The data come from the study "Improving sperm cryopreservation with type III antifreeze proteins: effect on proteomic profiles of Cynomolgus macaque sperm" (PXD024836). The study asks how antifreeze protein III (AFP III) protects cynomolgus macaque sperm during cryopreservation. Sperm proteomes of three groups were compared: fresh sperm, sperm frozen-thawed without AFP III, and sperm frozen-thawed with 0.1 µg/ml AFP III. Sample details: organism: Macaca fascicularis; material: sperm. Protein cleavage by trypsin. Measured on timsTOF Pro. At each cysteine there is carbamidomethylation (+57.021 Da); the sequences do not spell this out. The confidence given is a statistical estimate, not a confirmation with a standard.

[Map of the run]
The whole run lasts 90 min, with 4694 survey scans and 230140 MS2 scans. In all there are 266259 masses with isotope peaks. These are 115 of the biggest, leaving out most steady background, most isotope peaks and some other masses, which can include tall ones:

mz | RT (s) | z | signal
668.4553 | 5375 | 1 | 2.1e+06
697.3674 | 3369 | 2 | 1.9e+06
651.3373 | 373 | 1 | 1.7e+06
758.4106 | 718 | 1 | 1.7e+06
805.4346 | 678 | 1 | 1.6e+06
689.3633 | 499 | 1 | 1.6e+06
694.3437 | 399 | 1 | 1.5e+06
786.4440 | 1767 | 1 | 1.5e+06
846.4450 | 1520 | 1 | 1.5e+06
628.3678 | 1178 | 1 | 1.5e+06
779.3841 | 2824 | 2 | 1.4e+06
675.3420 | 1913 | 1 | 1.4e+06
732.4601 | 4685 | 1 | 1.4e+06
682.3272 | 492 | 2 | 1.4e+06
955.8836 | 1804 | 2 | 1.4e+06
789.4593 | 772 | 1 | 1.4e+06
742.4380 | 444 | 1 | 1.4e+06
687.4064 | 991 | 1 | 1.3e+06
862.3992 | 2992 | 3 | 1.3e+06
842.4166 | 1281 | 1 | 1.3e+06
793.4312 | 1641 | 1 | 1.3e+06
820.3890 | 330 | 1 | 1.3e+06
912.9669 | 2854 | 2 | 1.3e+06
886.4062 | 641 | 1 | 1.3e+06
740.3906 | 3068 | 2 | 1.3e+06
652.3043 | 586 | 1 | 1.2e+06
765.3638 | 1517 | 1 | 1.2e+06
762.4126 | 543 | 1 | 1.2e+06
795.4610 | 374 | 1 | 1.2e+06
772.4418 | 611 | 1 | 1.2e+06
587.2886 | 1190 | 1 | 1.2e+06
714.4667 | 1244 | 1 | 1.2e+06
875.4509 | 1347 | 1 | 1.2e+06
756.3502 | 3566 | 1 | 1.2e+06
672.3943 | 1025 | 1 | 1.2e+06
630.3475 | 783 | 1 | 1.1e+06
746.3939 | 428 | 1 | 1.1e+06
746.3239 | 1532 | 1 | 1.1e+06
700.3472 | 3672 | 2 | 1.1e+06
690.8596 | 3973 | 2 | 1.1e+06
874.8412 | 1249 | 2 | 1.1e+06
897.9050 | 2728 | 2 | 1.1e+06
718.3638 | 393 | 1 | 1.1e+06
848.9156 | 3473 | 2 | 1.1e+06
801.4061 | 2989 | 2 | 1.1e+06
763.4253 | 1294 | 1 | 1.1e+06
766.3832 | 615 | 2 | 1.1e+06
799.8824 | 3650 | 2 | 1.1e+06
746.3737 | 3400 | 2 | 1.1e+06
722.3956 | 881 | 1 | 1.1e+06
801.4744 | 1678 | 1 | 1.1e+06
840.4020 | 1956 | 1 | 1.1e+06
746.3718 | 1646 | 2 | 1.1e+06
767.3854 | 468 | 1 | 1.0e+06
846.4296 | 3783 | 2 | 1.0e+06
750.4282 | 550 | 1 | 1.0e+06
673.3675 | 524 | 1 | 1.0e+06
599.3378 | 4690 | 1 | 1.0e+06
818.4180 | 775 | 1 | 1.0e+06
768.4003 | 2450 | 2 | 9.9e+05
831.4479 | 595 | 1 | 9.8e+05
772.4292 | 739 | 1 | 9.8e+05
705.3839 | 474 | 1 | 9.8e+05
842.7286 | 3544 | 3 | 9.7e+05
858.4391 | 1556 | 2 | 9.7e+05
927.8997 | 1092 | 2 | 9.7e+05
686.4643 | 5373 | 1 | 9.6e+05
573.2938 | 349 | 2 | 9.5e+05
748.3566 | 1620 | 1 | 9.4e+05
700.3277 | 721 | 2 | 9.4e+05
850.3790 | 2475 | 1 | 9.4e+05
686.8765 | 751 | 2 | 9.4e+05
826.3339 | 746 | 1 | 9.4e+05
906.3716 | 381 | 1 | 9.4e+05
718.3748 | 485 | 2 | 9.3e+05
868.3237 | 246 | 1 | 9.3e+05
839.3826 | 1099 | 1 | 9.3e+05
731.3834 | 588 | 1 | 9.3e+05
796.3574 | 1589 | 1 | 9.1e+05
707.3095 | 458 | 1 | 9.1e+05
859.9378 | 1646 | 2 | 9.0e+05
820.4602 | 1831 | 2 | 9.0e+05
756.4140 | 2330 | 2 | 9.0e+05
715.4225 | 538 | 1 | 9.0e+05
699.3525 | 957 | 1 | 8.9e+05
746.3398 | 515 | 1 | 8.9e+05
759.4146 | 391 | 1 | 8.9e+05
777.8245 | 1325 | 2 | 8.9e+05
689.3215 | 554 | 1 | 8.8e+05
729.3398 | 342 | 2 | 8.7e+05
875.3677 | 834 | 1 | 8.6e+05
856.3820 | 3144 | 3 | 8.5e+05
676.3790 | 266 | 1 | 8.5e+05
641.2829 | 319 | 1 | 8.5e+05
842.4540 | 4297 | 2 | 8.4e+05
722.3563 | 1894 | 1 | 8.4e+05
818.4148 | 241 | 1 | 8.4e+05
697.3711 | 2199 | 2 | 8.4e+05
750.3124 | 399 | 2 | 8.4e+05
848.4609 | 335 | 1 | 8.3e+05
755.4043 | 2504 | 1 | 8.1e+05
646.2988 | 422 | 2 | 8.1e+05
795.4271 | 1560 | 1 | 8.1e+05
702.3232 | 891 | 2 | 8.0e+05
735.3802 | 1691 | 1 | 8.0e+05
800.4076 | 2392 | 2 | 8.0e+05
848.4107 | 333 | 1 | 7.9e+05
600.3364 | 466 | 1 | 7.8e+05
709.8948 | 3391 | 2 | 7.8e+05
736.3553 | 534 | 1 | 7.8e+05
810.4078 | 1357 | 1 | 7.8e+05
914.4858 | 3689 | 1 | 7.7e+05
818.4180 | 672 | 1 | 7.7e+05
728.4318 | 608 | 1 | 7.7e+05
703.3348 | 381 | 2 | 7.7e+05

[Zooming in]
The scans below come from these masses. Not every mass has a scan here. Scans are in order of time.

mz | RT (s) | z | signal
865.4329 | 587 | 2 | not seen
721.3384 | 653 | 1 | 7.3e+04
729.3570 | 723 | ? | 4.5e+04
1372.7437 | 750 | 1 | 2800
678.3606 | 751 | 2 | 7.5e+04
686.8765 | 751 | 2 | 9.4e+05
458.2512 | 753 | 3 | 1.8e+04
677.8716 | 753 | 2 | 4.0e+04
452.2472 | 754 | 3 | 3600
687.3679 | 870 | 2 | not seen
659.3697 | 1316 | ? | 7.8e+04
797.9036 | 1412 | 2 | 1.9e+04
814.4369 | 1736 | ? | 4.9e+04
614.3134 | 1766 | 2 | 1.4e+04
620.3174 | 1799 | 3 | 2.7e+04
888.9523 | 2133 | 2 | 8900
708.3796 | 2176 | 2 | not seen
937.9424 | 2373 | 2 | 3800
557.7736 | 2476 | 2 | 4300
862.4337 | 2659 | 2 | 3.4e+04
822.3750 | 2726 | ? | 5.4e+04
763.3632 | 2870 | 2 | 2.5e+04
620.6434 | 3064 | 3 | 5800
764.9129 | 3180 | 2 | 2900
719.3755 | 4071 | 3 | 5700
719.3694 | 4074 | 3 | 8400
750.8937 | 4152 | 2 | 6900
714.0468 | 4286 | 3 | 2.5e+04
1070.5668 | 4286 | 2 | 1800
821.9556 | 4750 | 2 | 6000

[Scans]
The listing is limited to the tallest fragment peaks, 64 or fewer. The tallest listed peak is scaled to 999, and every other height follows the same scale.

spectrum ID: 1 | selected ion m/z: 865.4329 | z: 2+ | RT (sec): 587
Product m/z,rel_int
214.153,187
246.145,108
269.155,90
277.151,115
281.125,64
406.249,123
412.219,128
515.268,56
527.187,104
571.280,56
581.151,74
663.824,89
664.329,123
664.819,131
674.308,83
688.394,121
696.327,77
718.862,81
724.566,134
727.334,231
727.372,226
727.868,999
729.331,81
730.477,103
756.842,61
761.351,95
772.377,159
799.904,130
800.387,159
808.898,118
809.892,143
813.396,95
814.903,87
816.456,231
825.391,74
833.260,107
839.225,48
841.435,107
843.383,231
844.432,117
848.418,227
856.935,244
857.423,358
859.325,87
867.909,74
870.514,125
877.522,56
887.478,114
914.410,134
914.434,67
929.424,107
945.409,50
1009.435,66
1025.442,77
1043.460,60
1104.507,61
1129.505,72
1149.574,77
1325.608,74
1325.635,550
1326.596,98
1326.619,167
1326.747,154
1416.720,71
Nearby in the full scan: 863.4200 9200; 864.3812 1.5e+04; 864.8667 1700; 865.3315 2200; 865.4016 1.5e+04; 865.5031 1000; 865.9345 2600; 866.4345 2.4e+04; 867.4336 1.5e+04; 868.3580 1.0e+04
Fragment matches: none made
Top candidate: none found

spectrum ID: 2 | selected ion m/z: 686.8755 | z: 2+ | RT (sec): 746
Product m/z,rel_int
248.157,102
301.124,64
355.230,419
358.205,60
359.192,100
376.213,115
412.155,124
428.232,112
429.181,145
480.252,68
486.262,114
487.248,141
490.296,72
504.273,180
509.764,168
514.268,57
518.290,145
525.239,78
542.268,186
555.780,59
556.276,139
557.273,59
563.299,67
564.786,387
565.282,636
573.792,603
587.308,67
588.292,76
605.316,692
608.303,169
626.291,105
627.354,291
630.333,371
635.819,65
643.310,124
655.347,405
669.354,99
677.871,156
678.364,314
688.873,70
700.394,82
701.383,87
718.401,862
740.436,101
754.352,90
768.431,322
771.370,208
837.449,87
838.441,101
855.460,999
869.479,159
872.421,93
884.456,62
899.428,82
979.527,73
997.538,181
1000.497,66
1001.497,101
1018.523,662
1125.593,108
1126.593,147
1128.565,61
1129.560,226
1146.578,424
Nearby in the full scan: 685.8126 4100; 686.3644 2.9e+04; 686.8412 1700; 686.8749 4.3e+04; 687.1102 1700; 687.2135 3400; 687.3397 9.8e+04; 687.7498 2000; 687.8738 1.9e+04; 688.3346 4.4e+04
Fragment matches:
y7: 855.460
y6: 718.401
y5: 605.316
y8: 1018.523
y9-17^2+: 565.282
y9^2+: 573.792
y9: 1146.578
b3: 355.230
b5: 655.347
y9-18^2+: 564.786
y10^2+: 630.333
b6: 768.431
precursor-17^2+: 678.364
a5: 627.354
y9-17: 1129.560
int. IQYH: 542.268
b8: 997.538
y4: 504.273
y8^2+: 509.764
b7: 869.479
precursor-18^2+: 677.871
b9 iso1: 1126.593
b4: 518.290
int. QYH: 429.181
y4-17: 487.248
y3: 376.213
y4-18: 486.262
y7^2+: 428.232
b9: 1125.593
y2: 248.157
y8-17: 1001.497
a6: 740.436
y3-17: 359.192
y7-18: 837.449
y6-18: 700.394
y5-17: 588.292
b8-18: 979.527
a4: 490.296
int. HLTQ: 480.252
b9^2+: 563.299
y5-18: 587.308
int. YH: 301.124
y9-18: 1128.565
y3-18: 358.205
Top candidate: LIQYHLTQQTK (0.99)

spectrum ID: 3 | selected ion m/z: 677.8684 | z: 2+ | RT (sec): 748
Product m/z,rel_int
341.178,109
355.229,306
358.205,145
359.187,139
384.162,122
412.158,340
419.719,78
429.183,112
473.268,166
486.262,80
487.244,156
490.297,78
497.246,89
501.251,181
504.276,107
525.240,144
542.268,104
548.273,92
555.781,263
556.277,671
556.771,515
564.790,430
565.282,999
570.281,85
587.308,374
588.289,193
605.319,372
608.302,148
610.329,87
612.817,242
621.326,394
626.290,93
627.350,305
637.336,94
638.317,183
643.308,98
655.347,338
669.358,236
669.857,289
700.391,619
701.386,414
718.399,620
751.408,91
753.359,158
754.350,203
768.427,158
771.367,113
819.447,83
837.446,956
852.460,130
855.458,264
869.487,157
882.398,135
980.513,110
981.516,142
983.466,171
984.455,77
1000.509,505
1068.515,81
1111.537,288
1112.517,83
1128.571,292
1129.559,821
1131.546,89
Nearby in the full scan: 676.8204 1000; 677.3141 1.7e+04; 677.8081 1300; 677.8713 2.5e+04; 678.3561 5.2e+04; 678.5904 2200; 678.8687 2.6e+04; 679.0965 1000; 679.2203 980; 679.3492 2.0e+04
Fragment matches:
y7: 837.446
y9-17^2+: 556.277
y6: 700.391
y8: 1000.509
y9^2+: 564.790
y10^2+: 621.326
y5: 587.308
b5: 655.347
b3: 355.229
a5: 627.350
y9: 1128.571
precursor-17^2+ iso1: 669.857
y9-17: 1111.537
y9-18^2+: 555.781
y10-17^2+: 612.817
precursor-17^2+: 669.358
b5-17: 638.317
y8-17: 983.466
b6: 768.427
b7: 869.487
y3: 358.205
b7-17: 852.460
int. QYH: 429.183
b8-17: 980.513
y3-17: 341.178
int. IQYH: 542.268
b5-18: 637.336
b6-17: 751.408
y5-17: 570.281
y7-18: 819.447
y4: 486.262
Top candidate: LIQYHLTQQT[Dehydrated]K (0.50); or LIQYHLT[Dehydrated]QQTK (0.40)

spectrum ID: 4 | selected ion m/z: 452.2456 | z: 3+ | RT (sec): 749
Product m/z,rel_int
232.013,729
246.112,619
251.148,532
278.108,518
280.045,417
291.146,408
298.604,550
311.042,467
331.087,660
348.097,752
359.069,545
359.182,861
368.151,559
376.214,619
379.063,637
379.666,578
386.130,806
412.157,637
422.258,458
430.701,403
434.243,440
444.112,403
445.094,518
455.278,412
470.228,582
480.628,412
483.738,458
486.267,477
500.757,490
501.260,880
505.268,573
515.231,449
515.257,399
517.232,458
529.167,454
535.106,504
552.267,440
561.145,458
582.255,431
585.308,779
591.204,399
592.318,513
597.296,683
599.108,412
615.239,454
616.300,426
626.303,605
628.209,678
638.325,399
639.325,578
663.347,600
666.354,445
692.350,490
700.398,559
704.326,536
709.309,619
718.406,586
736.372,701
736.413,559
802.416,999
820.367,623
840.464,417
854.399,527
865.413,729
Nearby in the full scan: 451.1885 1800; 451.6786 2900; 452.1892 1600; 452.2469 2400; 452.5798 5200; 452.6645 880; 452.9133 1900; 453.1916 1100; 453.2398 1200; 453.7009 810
Fragment matches: none made
Top candidate: unassigned

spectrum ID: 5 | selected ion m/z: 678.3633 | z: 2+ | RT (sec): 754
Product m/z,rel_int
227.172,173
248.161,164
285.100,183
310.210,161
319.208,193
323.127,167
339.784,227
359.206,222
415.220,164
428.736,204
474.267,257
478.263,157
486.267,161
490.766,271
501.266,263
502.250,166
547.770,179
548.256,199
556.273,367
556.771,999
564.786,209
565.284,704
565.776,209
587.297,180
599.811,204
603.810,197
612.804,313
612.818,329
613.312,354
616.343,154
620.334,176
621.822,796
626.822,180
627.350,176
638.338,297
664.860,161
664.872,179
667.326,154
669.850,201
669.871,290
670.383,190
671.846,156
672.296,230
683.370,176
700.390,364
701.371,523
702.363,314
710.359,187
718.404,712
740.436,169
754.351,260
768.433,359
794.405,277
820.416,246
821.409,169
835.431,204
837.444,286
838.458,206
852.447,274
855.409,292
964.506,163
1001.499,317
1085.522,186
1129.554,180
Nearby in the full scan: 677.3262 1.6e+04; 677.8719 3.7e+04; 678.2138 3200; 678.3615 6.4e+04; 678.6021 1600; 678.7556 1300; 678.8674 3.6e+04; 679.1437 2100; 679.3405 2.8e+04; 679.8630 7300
Fragment matches: none made
Top candidate: no confident match

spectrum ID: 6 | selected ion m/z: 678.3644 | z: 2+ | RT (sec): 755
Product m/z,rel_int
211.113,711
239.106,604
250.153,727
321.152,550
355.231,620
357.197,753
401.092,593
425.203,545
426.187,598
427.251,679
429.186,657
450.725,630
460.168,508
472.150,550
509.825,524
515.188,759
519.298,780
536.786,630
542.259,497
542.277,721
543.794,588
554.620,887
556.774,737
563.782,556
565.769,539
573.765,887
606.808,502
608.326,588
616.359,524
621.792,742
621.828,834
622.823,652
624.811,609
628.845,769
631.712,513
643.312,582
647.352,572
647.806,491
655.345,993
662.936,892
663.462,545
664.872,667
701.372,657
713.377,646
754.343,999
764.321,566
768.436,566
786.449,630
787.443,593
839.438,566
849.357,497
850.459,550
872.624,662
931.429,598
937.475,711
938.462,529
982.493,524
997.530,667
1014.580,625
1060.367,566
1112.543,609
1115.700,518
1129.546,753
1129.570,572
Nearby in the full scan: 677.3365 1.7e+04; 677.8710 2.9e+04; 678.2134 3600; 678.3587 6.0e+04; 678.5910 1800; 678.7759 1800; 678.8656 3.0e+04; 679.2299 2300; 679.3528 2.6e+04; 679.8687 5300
Fragment matches:
b5: 655.345
y10^2+: 621.828
y9-17^2+: 556.774
b8: 997.530
y6: 701.372
b3: 355.231
y9-17: 1112.543
y9: 1129.570
b6: 768.436
Top candidate: LIQYHLTQQ[Ammonia-loss]TK (0.30); or LIQYHLTQ[Ammonia-loss]QTK (0.15); or something else (0.55)

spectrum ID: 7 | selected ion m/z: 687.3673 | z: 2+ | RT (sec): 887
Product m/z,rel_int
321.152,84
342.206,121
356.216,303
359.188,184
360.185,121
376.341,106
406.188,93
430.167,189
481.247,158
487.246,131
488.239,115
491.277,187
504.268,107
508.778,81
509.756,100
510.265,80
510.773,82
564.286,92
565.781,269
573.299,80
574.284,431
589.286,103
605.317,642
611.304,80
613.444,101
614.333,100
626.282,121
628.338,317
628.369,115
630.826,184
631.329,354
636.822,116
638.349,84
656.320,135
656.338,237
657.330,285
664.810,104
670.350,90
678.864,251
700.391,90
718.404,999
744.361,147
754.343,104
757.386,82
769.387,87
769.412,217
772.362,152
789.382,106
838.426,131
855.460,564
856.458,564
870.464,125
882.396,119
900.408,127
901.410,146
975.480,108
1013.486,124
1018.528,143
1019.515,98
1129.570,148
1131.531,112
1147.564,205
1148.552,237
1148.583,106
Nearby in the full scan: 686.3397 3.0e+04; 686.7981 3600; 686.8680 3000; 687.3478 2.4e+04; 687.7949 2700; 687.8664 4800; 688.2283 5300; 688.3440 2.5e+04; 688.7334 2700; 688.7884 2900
Against scan 2, this peptide measures about 0.98 Da heavier. The peaks in common include that scan's y4, y5, y6, y7, y8 and y8^2+. Moved by the same mass: scan 2's b3 to 356.216, b5 to 656.338, b6 to 769.412, b7 to 870.464, y9 to 1147.564.
Fragment matches:
y6: 718.404
y5: 605.317
y7: 855.460
y7 iso1: 856.458
y9^2+: 574.284
a5: 628.338
b3: 356.216
y9-17^2+: 565.781
precursor-17^2+: 678.864
b5: 656.338
b6: 769.412
y9: 1147.564
int. Q[Deamidated]YH: 430.167
y3-17: 359.188
y10^2+: 630.826
y9-18: 1129.570
y8: 1018.528
y4-17: 487.246
y7-17: 838.426
b7: 870.464
y4: 504.268
y8^2+: 509.756
y6-18: 700.391
Top candidate: LIQ[Deamidated]YHLTQQTK (0.99)

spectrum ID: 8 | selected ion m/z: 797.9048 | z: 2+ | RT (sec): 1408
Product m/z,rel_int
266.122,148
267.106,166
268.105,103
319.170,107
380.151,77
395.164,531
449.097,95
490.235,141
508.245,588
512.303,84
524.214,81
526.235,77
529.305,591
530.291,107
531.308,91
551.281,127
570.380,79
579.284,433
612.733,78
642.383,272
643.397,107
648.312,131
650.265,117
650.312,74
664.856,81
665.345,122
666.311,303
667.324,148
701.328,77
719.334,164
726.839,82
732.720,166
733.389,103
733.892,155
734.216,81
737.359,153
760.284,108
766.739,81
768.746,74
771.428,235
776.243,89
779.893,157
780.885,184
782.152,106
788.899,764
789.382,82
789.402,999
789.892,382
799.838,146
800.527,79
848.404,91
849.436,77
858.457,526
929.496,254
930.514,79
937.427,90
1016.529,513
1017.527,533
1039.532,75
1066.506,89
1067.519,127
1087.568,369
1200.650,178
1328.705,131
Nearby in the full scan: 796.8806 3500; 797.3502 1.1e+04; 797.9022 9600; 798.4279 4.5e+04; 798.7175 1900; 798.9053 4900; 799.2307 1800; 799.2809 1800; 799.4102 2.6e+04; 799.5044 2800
Fragment matches:
precursor-18^2+ iso1: 789.402
precursor-18^2+: 788.899
y5: 529.305
b4: 508.245
y10 iso1: 1017.527
b3: 395.164
y8: 858.457
y10: 1016.529
b5: 579.284
y11: 1087.568
b6: 666.311
y6: 642.383
y9: 929.496
y7: 771.428
y12: 1200.650
b2: 267.106
b7-18: 719.334
y14^2+ iso1: 733.892
int. HQ: 266.122
b4-18: 490.235
y13: 1328.705
y3: 319.170
y14^2+: 733.389
b10: 1066.506
y13^2+: 664.856
Top candidate: EHQLASASELPLGSR (0.99)

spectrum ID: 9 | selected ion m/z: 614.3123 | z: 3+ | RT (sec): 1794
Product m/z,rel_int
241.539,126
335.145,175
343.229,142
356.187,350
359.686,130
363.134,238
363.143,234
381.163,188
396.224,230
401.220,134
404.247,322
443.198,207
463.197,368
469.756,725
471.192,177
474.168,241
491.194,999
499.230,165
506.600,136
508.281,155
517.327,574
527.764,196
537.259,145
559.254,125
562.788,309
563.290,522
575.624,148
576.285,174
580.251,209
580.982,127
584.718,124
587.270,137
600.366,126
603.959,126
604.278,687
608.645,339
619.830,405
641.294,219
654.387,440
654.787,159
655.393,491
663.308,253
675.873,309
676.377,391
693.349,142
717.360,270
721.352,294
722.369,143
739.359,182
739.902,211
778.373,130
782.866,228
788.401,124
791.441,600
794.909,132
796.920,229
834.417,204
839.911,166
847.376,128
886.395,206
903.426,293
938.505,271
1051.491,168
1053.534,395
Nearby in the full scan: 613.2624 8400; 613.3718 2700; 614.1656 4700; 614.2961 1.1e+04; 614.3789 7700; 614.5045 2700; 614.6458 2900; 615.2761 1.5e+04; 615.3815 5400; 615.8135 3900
Fragment matches:
b4: 491.194
y8^2+: 469.756
b5: 604.278
y7: 791.441
y5: 517.327
y6: 654.387
y9: 1053.534
y12^2+ iso1: 676.377
a4: 463.197
int. NQL: 356.187
precursor-17^3+: 608.645
y4: 404.247
y12^2+: 675.873
y10^2+: 562.788
b8: 903.426
y8: 938.505
b6: 717.360
b4-17: 474.168
b3: 363.143
y7^2+: 396.224
y14^2+: 796.920
b14-17^2+: 782.866
y13^2+: 739.902
b8-17: 886.395
int. ADFH: 471.192
a3: 335.145
a5: 576.285
b7: 788.401
Top candidate: [Glu->pyro-Glu]-EHNQLLADFHHIGSIK (0.45); or something else (0.55)

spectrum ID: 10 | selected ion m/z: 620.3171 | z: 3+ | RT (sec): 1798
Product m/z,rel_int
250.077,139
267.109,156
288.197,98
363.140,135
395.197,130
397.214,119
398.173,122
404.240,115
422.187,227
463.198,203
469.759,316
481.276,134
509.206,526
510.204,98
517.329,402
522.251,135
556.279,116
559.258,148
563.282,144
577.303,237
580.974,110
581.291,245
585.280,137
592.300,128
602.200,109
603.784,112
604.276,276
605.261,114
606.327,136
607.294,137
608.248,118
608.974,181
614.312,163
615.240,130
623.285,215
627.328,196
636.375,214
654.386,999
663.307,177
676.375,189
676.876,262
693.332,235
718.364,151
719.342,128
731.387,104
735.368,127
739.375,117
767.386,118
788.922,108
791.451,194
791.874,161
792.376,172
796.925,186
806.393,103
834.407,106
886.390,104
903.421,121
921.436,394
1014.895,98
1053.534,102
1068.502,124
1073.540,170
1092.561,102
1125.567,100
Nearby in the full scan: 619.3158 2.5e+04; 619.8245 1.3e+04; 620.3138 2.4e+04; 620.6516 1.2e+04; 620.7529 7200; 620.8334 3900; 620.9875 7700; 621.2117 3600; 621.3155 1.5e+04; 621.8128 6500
Fragment matches:
y6: 654.386
b4: 509.206
y5: 517.329
b8: 921.436
y8^2+: 469.759
b5-18: 604.276
y15^3+: 577.303
int. FHH: 422.187
y6-18: 636.375
y7: 791.451
y14^2+: 796.925
b11-17^2+: 663.307
b14-17^2+ iso1: 792.376
precursor-18^3+: 614.312
b14-17^2+: 791.874
b2: 267.109
b3-18: 363.140
b7-17^2+: 395.197
b12-18^2+: 719.342
b6: 735.368
b9: 1068.502
b8-18: 903.421
b5-17: 605.261
y13-17^2+: 731.387
y9: 1053.534
Top candidate: EHNQLLADFHHIGSIK (0.99)

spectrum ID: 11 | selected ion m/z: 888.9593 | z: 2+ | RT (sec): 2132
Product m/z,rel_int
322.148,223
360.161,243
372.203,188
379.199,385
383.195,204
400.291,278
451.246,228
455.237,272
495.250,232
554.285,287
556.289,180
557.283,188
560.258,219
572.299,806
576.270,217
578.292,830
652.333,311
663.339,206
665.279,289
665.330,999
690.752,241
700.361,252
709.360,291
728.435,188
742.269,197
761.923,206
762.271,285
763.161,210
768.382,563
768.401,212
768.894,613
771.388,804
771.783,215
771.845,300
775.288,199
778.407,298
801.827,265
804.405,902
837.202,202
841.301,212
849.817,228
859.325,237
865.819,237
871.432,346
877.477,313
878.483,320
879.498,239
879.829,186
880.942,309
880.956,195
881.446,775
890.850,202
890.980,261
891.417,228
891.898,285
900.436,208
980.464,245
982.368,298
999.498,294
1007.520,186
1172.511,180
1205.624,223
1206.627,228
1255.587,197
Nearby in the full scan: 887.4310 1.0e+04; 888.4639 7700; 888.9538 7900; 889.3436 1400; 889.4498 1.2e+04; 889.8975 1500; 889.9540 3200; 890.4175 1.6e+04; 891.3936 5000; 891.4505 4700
Fragment matches:
b7: 665.330
b6: 578.292
y5: 572.299
y7: 771.388
b4: 379.199
b9 iso1: 878.483
b9: 877.477
b8: 778.407
y9: 999.498
y5-18: 554.285
y6: 700.361
b10-17^2+: 495.250
b12 iso1: 1206.627
b12: 1205.624
y14^2+: 768.401
y8: 900.436
Top candidate: AVAHAQSLVEAQPNVDK (0.90)

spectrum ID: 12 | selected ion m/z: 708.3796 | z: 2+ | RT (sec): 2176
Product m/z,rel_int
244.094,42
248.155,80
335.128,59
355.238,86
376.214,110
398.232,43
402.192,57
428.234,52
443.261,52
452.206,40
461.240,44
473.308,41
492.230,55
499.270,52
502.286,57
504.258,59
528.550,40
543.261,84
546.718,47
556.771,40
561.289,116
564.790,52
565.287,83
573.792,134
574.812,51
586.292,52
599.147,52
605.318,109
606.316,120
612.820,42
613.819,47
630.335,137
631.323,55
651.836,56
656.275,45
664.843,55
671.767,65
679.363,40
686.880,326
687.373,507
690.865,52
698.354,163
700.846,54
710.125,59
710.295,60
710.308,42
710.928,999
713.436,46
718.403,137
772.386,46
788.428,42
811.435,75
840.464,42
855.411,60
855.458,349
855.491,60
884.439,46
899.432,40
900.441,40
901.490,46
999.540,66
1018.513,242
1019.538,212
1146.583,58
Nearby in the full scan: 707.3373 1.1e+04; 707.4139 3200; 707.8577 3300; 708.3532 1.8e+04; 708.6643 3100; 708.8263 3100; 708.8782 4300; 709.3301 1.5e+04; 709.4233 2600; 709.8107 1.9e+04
Compared with scan 2, this peptide measures about 43.01 Da heavier. Shared peaks include scan 2's y5, y6, y7, y7^2+, y8, y9, y9^2+ and y10^2+. Shifted by that mass: scan 2's b3 to 398.232, b4 to 561.289, b5 to 698.354, b6 to 811.435.
Fragment matches:
y7: 855.458
y8: 1018.513
b5: 698.354
y10^2+: 630.335
y6: 718.403
y9^2+: 573.792
b4: 561.289
y3: 376.214
y5: 605.318
y9-17^2+: 565.287
y2: 248.155
b6: 811.435
y9: 1146.583
y7^2+: 428.234
y9-18^2+: 564.790
b3: 398.232
Top candidate: [Carbamyl]-LIQYHLTQQTK (0.90)

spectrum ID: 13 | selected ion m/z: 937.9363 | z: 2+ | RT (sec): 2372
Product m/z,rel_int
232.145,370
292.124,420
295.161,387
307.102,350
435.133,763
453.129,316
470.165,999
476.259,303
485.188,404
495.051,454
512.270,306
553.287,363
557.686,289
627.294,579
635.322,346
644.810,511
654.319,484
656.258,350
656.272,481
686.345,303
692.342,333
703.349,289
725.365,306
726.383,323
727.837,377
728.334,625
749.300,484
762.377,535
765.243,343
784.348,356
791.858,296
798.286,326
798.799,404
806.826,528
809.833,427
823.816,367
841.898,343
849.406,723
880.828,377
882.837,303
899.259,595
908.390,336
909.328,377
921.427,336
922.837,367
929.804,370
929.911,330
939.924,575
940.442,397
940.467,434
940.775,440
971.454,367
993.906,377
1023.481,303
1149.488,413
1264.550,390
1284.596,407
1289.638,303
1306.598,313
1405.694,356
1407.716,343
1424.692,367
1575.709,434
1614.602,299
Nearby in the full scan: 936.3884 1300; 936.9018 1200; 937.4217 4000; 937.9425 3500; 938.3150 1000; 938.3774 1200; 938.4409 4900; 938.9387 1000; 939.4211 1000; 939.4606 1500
Fragment matches: none made
Top candidate: no reliable match

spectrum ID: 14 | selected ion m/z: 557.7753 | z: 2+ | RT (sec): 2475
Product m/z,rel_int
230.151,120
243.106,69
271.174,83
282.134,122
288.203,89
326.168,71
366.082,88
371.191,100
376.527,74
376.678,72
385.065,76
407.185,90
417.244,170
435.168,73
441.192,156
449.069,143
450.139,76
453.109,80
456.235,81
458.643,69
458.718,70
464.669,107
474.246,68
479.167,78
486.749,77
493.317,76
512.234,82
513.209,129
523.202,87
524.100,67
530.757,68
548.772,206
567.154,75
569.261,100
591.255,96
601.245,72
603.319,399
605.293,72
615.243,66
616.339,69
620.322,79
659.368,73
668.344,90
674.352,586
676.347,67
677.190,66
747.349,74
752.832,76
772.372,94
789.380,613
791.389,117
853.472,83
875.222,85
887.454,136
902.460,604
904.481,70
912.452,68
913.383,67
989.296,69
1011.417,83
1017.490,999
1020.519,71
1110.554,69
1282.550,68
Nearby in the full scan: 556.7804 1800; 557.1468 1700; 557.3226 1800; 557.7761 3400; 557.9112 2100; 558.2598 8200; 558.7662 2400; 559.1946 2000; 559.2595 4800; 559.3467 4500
Fragment matches:
y8: 1017.490
y6: 789.380
y7: 902.460
y5: 674.352
y4: 603.319
precursor-18^2+: 548.772
y3: 417.244
b4: 441.192
y6-17: 772.372
y2: 288.203
y2-17: 271.174
b5: 512.234
b3: 326.168
Top candidate: PDIDAWELR (0.99)

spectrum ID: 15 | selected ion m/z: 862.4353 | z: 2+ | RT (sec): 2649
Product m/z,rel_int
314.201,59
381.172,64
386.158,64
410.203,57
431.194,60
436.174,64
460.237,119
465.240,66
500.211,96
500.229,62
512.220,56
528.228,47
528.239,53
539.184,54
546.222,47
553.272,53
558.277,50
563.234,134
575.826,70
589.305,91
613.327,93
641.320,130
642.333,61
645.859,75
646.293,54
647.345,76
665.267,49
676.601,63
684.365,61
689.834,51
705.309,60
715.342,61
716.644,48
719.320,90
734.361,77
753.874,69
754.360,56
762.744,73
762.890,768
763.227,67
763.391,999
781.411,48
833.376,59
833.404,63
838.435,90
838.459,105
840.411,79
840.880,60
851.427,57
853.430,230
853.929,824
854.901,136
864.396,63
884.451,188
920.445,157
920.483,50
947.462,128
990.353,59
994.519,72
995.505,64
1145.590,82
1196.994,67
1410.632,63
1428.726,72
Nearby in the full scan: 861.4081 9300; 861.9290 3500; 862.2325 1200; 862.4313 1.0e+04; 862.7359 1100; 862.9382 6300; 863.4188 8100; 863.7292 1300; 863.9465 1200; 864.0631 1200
Fragment matches:
y14^2+ iso1: 763.391
precursor-17^2+: 853.929
y14^2+: 762.890
precursor-18^2+: 853.430
y8: 884.451
b9-17: 920.445
b6-17: 563.234
int. PPADFI: 641.320
b8: 840.411
y14-18^2+: 753.874
b5: 465.240
int. PPAD: 381.172
y14-17^2+: 754.360
int. PPADF: 528.239
Top candidate: QAPPADFIPAHVAFDK (0.90)

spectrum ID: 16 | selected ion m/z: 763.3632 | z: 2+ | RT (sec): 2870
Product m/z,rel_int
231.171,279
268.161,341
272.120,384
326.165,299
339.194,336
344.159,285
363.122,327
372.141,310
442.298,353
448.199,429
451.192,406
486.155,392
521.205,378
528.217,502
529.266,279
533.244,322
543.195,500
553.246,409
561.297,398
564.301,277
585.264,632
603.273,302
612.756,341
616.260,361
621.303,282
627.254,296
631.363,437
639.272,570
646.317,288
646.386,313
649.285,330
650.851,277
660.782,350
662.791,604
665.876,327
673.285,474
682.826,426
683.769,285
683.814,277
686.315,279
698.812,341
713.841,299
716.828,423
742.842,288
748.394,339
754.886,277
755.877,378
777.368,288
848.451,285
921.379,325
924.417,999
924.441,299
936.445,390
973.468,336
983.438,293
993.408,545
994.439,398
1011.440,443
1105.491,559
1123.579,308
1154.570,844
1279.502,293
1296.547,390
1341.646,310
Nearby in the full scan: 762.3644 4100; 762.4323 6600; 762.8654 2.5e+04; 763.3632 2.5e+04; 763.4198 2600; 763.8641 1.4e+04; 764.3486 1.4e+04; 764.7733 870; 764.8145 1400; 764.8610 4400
Fragment matches:
y11: 1154.570
b13-18^2+: 639.272
b11-18: 1105.491
b10-17: 993.408
b7: 673.285
b11-18^2+: 553.246
b5-18: 451.192
b9-18: 921.379
y2: 231.171
y10^2+: 529.266
Top candidate: EGANPGFHEAIGDVL (0.45); or something else (0.55)

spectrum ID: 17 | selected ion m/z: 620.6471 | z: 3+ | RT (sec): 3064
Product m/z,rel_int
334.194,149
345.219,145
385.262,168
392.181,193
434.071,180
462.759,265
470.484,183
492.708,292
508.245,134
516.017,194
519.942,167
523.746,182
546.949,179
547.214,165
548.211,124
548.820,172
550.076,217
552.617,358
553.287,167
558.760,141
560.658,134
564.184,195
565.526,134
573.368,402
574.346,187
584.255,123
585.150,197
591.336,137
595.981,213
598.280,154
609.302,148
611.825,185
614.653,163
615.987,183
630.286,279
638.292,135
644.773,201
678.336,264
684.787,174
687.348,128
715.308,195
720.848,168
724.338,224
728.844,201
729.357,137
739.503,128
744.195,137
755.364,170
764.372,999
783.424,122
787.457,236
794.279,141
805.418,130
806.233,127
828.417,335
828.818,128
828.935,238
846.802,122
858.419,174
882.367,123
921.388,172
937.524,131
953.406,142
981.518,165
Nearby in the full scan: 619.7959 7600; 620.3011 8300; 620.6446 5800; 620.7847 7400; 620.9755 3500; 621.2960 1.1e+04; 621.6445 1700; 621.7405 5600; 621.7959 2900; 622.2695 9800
Fragment matches:
y14^2+: 764.372
y5: 573.368
y15^3+: 552.617
y15^2+: 828.417
y8^2+: 462.759
y12^2+: 678.336
y7: 787.457
y13^2+: 728.844
y14-18^2+: 755.364
y9: 981.518
Top candidate: GFKATDCVGHDVATLLR (0.90)

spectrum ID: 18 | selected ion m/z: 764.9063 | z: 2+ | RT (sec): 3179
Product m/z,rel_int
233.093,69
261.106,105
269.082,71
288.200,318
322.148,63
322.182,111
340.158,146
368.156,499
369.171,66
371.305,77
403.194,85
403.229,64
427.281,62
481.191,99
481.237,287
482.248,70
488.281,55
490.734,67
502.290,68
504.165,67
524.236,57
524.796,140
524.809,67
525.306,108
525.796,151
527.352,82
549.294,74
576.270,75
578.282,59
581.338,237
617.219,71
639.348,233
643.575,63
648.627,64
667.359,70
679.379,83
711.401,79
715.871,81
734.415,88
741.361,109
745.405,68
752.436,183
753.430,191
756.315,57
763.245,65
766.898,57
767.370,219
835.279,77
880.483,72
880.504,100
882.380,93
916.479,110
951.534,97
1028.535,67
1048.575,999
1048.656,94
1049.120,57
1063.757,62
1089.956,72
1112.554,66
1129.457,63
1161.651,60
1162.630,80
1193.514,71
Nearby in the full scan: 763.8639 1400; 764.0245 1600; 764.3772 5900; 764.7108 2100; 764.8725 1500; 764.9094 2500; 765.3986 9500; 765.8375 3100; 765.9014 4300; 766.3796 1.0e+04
Fragment matches:
y9: 1048.575
b4: 368.156
y2: 288.200
b5: 481.237
y10^2+: 581.338
y5: 639.348
y6: 752.436
a4: 340.158
y9^2+: 524.796
y7: 880.504
y8: 951.534
y6-18: 734.415
b3: 269.082
y4: 502.290
y3: 403.229
y10: 1161.651
b6: 578.282
Top candidate: N[Ammonia-loss]NGVLPAQLHVDLR (0.35); or NN[Ammonia-loss]GVLPAQLHVDLR (0.35); or something else (0.30)

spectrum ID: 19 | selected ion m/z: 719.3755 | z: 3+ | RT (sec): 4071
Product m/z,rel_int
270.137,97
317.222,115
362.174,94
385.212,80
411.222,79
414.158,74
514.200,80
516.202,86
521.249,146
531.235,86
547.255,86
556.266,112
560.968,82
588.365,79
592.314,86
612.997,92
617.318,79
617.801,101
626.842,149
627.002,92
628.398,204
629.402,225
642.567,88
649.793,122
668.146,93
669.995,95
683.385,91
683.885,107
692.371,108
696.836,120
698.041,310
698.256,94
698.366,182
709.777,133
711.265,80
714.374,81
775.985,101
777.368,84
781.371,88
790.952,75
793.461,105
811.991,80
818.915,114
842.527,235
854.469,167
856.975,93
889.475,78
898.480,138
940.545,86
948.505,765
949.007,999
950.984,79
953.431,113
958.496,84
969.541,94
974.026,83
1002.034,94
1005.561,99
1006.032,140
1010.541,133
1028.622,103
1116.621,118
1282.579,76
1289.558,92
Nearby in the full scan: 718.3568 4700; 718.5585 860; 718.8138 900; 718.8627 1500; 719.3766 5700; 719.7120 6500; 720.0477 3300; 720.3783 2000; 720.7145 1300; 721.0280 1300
Fragment matches:
y17^2+ iso1: 949.007
y17^2+: 948.505
y8: 842.527
y6: 628.398
y15^2+: 854.469
y11^2+: 626.842
b9^2+: 521.249
y3: 317.222
b10-17^2+: 556.266
y12^2+ iso1: 683.885
y9: 1028.622
b3: 362.174
y12^2+: 683.385
y16-17^2+: 889.475
Top candidate: M[Oxidation]ITSQDVLHSWTIPTLGLK (0.99)

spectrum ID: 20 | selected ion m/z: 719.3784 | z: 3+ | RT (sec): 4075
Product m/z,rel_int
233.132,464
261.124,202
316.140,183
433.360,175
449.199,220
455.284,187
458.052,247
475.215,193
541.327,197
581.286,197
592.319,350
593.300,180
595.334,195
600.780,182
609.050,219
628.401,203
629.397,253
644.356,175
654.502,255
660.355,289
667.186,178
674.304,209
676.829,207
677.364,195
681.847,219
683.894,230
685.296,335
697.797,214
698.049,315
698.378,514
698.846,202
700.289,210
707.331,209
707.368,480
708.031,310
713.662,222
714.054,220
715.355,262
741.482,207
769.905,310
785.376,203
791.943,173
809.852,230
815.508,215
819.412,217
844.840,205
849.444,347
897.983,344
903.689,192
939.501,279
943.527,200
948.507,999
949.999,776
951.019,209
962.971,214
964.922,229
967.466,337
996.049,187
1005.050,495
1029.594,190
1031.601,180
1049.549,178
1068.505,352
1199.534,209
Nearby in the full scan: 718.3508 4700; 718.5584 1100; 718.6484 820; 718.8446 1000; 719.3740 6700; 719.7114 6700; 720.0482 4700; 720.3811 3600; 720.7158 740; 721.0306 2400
Fragment matches:
y17^2+: 948.507
precursor-64^3+ iso1: 698.378
y18^2+: 1005.050
a2: 233.132
y16^2+: 897.983
precursor-64^3+: 698.049
y17-18^2+: 939.501
b4: 449.199
y7: 741.482
y6: 628.401
b2: 261.124
y18-18^2+: 996.049
Top candidate: M[Oxidation]ITSQDVLHSWTIPTLGLK (0.50); or something else (0.50)

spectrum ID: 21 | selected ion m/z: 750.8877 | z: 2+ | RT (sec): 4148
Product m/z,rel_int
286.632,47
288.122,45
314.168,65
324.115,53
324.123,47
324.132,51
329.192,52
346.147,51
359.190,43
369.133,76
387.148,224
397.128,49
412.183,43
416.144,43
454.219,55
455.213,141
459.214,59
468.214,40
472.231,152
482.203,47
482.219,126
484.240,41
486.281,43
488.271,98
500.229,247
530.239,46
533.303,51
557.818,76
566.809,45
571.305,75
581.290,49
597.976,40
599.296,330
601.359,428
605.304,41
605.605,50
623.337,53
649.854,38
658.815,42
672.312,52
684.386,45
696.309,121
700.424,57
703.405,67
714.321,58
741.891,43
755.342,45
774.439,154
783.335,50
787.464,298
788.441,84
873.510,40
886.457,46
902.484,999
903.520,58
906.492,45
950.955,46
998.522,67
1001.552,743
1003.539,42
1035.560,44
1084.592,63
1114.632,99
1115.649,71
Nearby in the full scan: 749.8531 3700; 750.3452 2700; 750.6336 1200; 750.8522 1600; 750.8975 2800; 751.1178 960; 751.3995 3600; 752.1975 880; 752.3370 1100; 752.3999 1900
Fragment matches:
y8: 902.484
y9: 1001.552
y5: 601.359
b6: 599.296
y7: 787.464
b5: 500.229
b4: 387.148
a5: 472.231
b5-18: 482.219
b7-18: 696.309
y10: 1114.632
y4: 488.271
y10^2+: 557.818
b4-18: 369.133
a6: 571.305
int. AEL: 314.168
b7: 714.321
y6: 700.424
b8-18: 783.335
b6-18: 581.290
precursor-18^2+: 741.891
Top candidate: EGAELVDSVLDVVR (0.90)

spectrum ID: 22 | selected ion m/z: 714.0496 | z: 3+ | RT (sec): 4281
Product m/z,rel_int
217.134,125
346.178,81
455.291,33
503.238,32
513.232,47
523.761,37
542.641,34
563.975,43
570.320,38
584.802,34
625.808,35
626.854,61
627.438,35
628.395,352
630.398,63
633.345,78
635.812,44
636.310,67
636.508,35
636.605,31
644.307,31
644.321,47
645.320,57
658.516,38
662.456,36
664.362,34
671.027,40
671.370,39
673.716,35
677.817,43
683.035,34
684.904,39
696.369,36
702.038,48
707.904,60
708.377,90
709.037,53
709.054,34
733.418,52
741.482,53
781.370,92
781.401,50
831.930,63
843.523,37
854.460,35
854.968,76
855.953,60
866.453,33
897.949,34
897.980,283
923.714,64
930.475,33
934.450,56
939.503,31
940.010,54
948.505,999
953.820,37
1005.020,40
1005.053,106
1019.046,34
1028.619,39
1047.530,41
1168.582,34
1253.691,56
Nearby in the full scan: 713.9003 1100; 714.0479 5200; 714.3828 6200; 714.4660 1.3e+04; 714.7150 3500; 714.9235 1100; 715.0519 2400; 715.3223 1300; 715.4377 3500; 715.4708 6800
Against scan 19, the neutral mass is about 15.98 Da lighter. Shared peaks include that scan's y6, y9, y11^2+, y15^2+ and y17^2+.
Fragment matches:
y17^2+: 948.505
y6: 628.395
y16^2+: 897.980
a2: 217.134
y18^2+: 1005.053
precursor-17^3+: 708.377
b3: 346.178
y11^2+: 626.854
y17-17^2+: 940.010
y7: 741.482
y9: 1028.619
y15^2+: 854.460
y17-18^2+: 939.503
Top candidate: MITSQDVLHSWTIPTLGLK (0.90)

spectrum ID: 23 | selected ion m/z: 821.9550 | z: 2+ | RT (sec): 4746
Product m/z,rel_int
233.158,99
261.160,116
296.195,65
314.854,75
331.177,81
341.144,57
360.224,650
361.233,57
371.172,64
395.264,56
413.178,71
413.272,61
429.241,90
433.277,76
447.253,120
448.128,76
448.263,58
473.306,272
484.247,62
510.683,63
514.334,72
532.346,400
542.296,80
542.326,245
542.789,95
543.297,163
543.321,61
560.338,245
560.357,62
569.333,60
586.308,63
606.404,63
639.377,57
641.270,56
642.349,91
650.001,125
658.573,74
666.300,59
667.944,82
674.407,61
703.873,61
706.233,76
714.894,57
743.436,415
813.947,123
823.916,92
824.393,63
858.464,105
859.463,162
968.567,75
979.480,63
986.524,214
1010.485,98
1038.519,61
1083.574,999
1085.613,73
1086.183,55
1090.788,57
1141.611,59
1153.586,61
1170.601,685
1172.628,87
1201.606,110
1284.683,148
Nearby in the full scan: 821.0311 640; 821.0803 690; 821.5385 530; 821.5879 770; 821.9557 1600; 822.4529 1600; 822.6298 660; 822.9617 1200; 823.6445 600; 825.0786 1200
Fragment matches:
y11: 1083.574
y12: 1170.601
b3: 360.224
y7: 743.436
a5: 532.346
b4: 473.306
b5-18: 542.326
b5: 560.338
y10: 986.524
int. FVLS: 447.253
b2: 261.160
y8: 858.464
a2: 233.158
y13^2+: 642.349
y11^2+: 542.296
int. PMAA: 371.172
y12-17: 1153.586
int. PGAD: 341.144
b6-18: 639.377
Top candidate: IFVLSPGADPMAALLK (0.90)

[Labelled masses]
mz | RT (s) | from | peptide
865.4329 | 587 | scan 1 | unlabelled
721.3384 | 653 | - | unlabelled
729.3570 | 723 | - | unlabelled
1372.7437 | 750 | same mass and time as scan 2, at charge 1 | LIQYHLTQQTK
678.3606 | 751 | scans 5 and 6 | LIQYHLTQQ[Ammonia-loss]TK (only a guess)
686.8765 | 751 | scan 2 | LIQYHLTQQTK
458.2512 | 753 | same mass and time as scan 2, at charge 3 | LIQYHLTQQTK
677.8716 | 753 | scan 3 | LIQYHLTQQT[Dehydrated]K (site uncertain)
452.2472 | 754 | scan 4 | unlabelled
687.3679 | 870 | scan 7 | LIQ[Deamidated]YHLTQQTK
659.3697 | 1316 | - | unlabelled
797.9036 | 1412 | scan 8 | EHQLASASELPLGSR
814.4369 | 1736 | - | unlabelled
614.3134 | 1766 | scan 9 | [Glu->pyro-Glu]-EHNQLLADFHHIGSIK (only a guess)
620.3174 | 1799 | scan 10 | EHNQLLADFHHIGSIK
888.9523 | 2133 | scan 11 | AVAHAQSLVEAQPNVDK
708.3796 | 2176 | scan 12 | [Carbamyl]-LIQYHLTQQTK
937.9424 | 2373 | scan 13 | unlabelled
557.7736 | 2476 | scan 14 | PDIDAWELR
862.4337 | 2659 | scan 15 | QAPPADFIPAHVAFDK
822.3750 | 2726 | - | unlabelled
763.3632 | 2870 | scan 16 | EGANPGFHEAIGDVL (only a guess)
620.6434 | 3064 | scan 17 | GFKATDCVGHDVATLLR
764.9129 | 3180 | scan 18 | N[Ammonia-loss]NGVLPAQLHVDLR (only a guess)
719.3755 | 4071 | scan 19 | M[Oxidation]ITSQDVLHSWTIPTLGLK
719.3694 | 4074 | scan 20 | M[Oxidation]ITSQDVLHSWTIPTLGLK (uncertain)
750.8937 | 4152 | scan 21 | EGAELVDSVLDVVR
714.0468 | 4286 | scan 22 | MITSQDVLHSWTIPTLGLK
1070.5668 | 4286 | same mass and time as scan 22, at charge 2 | MITSQDVLHSWTIPTLGLK
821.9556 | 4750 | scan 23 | IFVLSPGADPMAALLK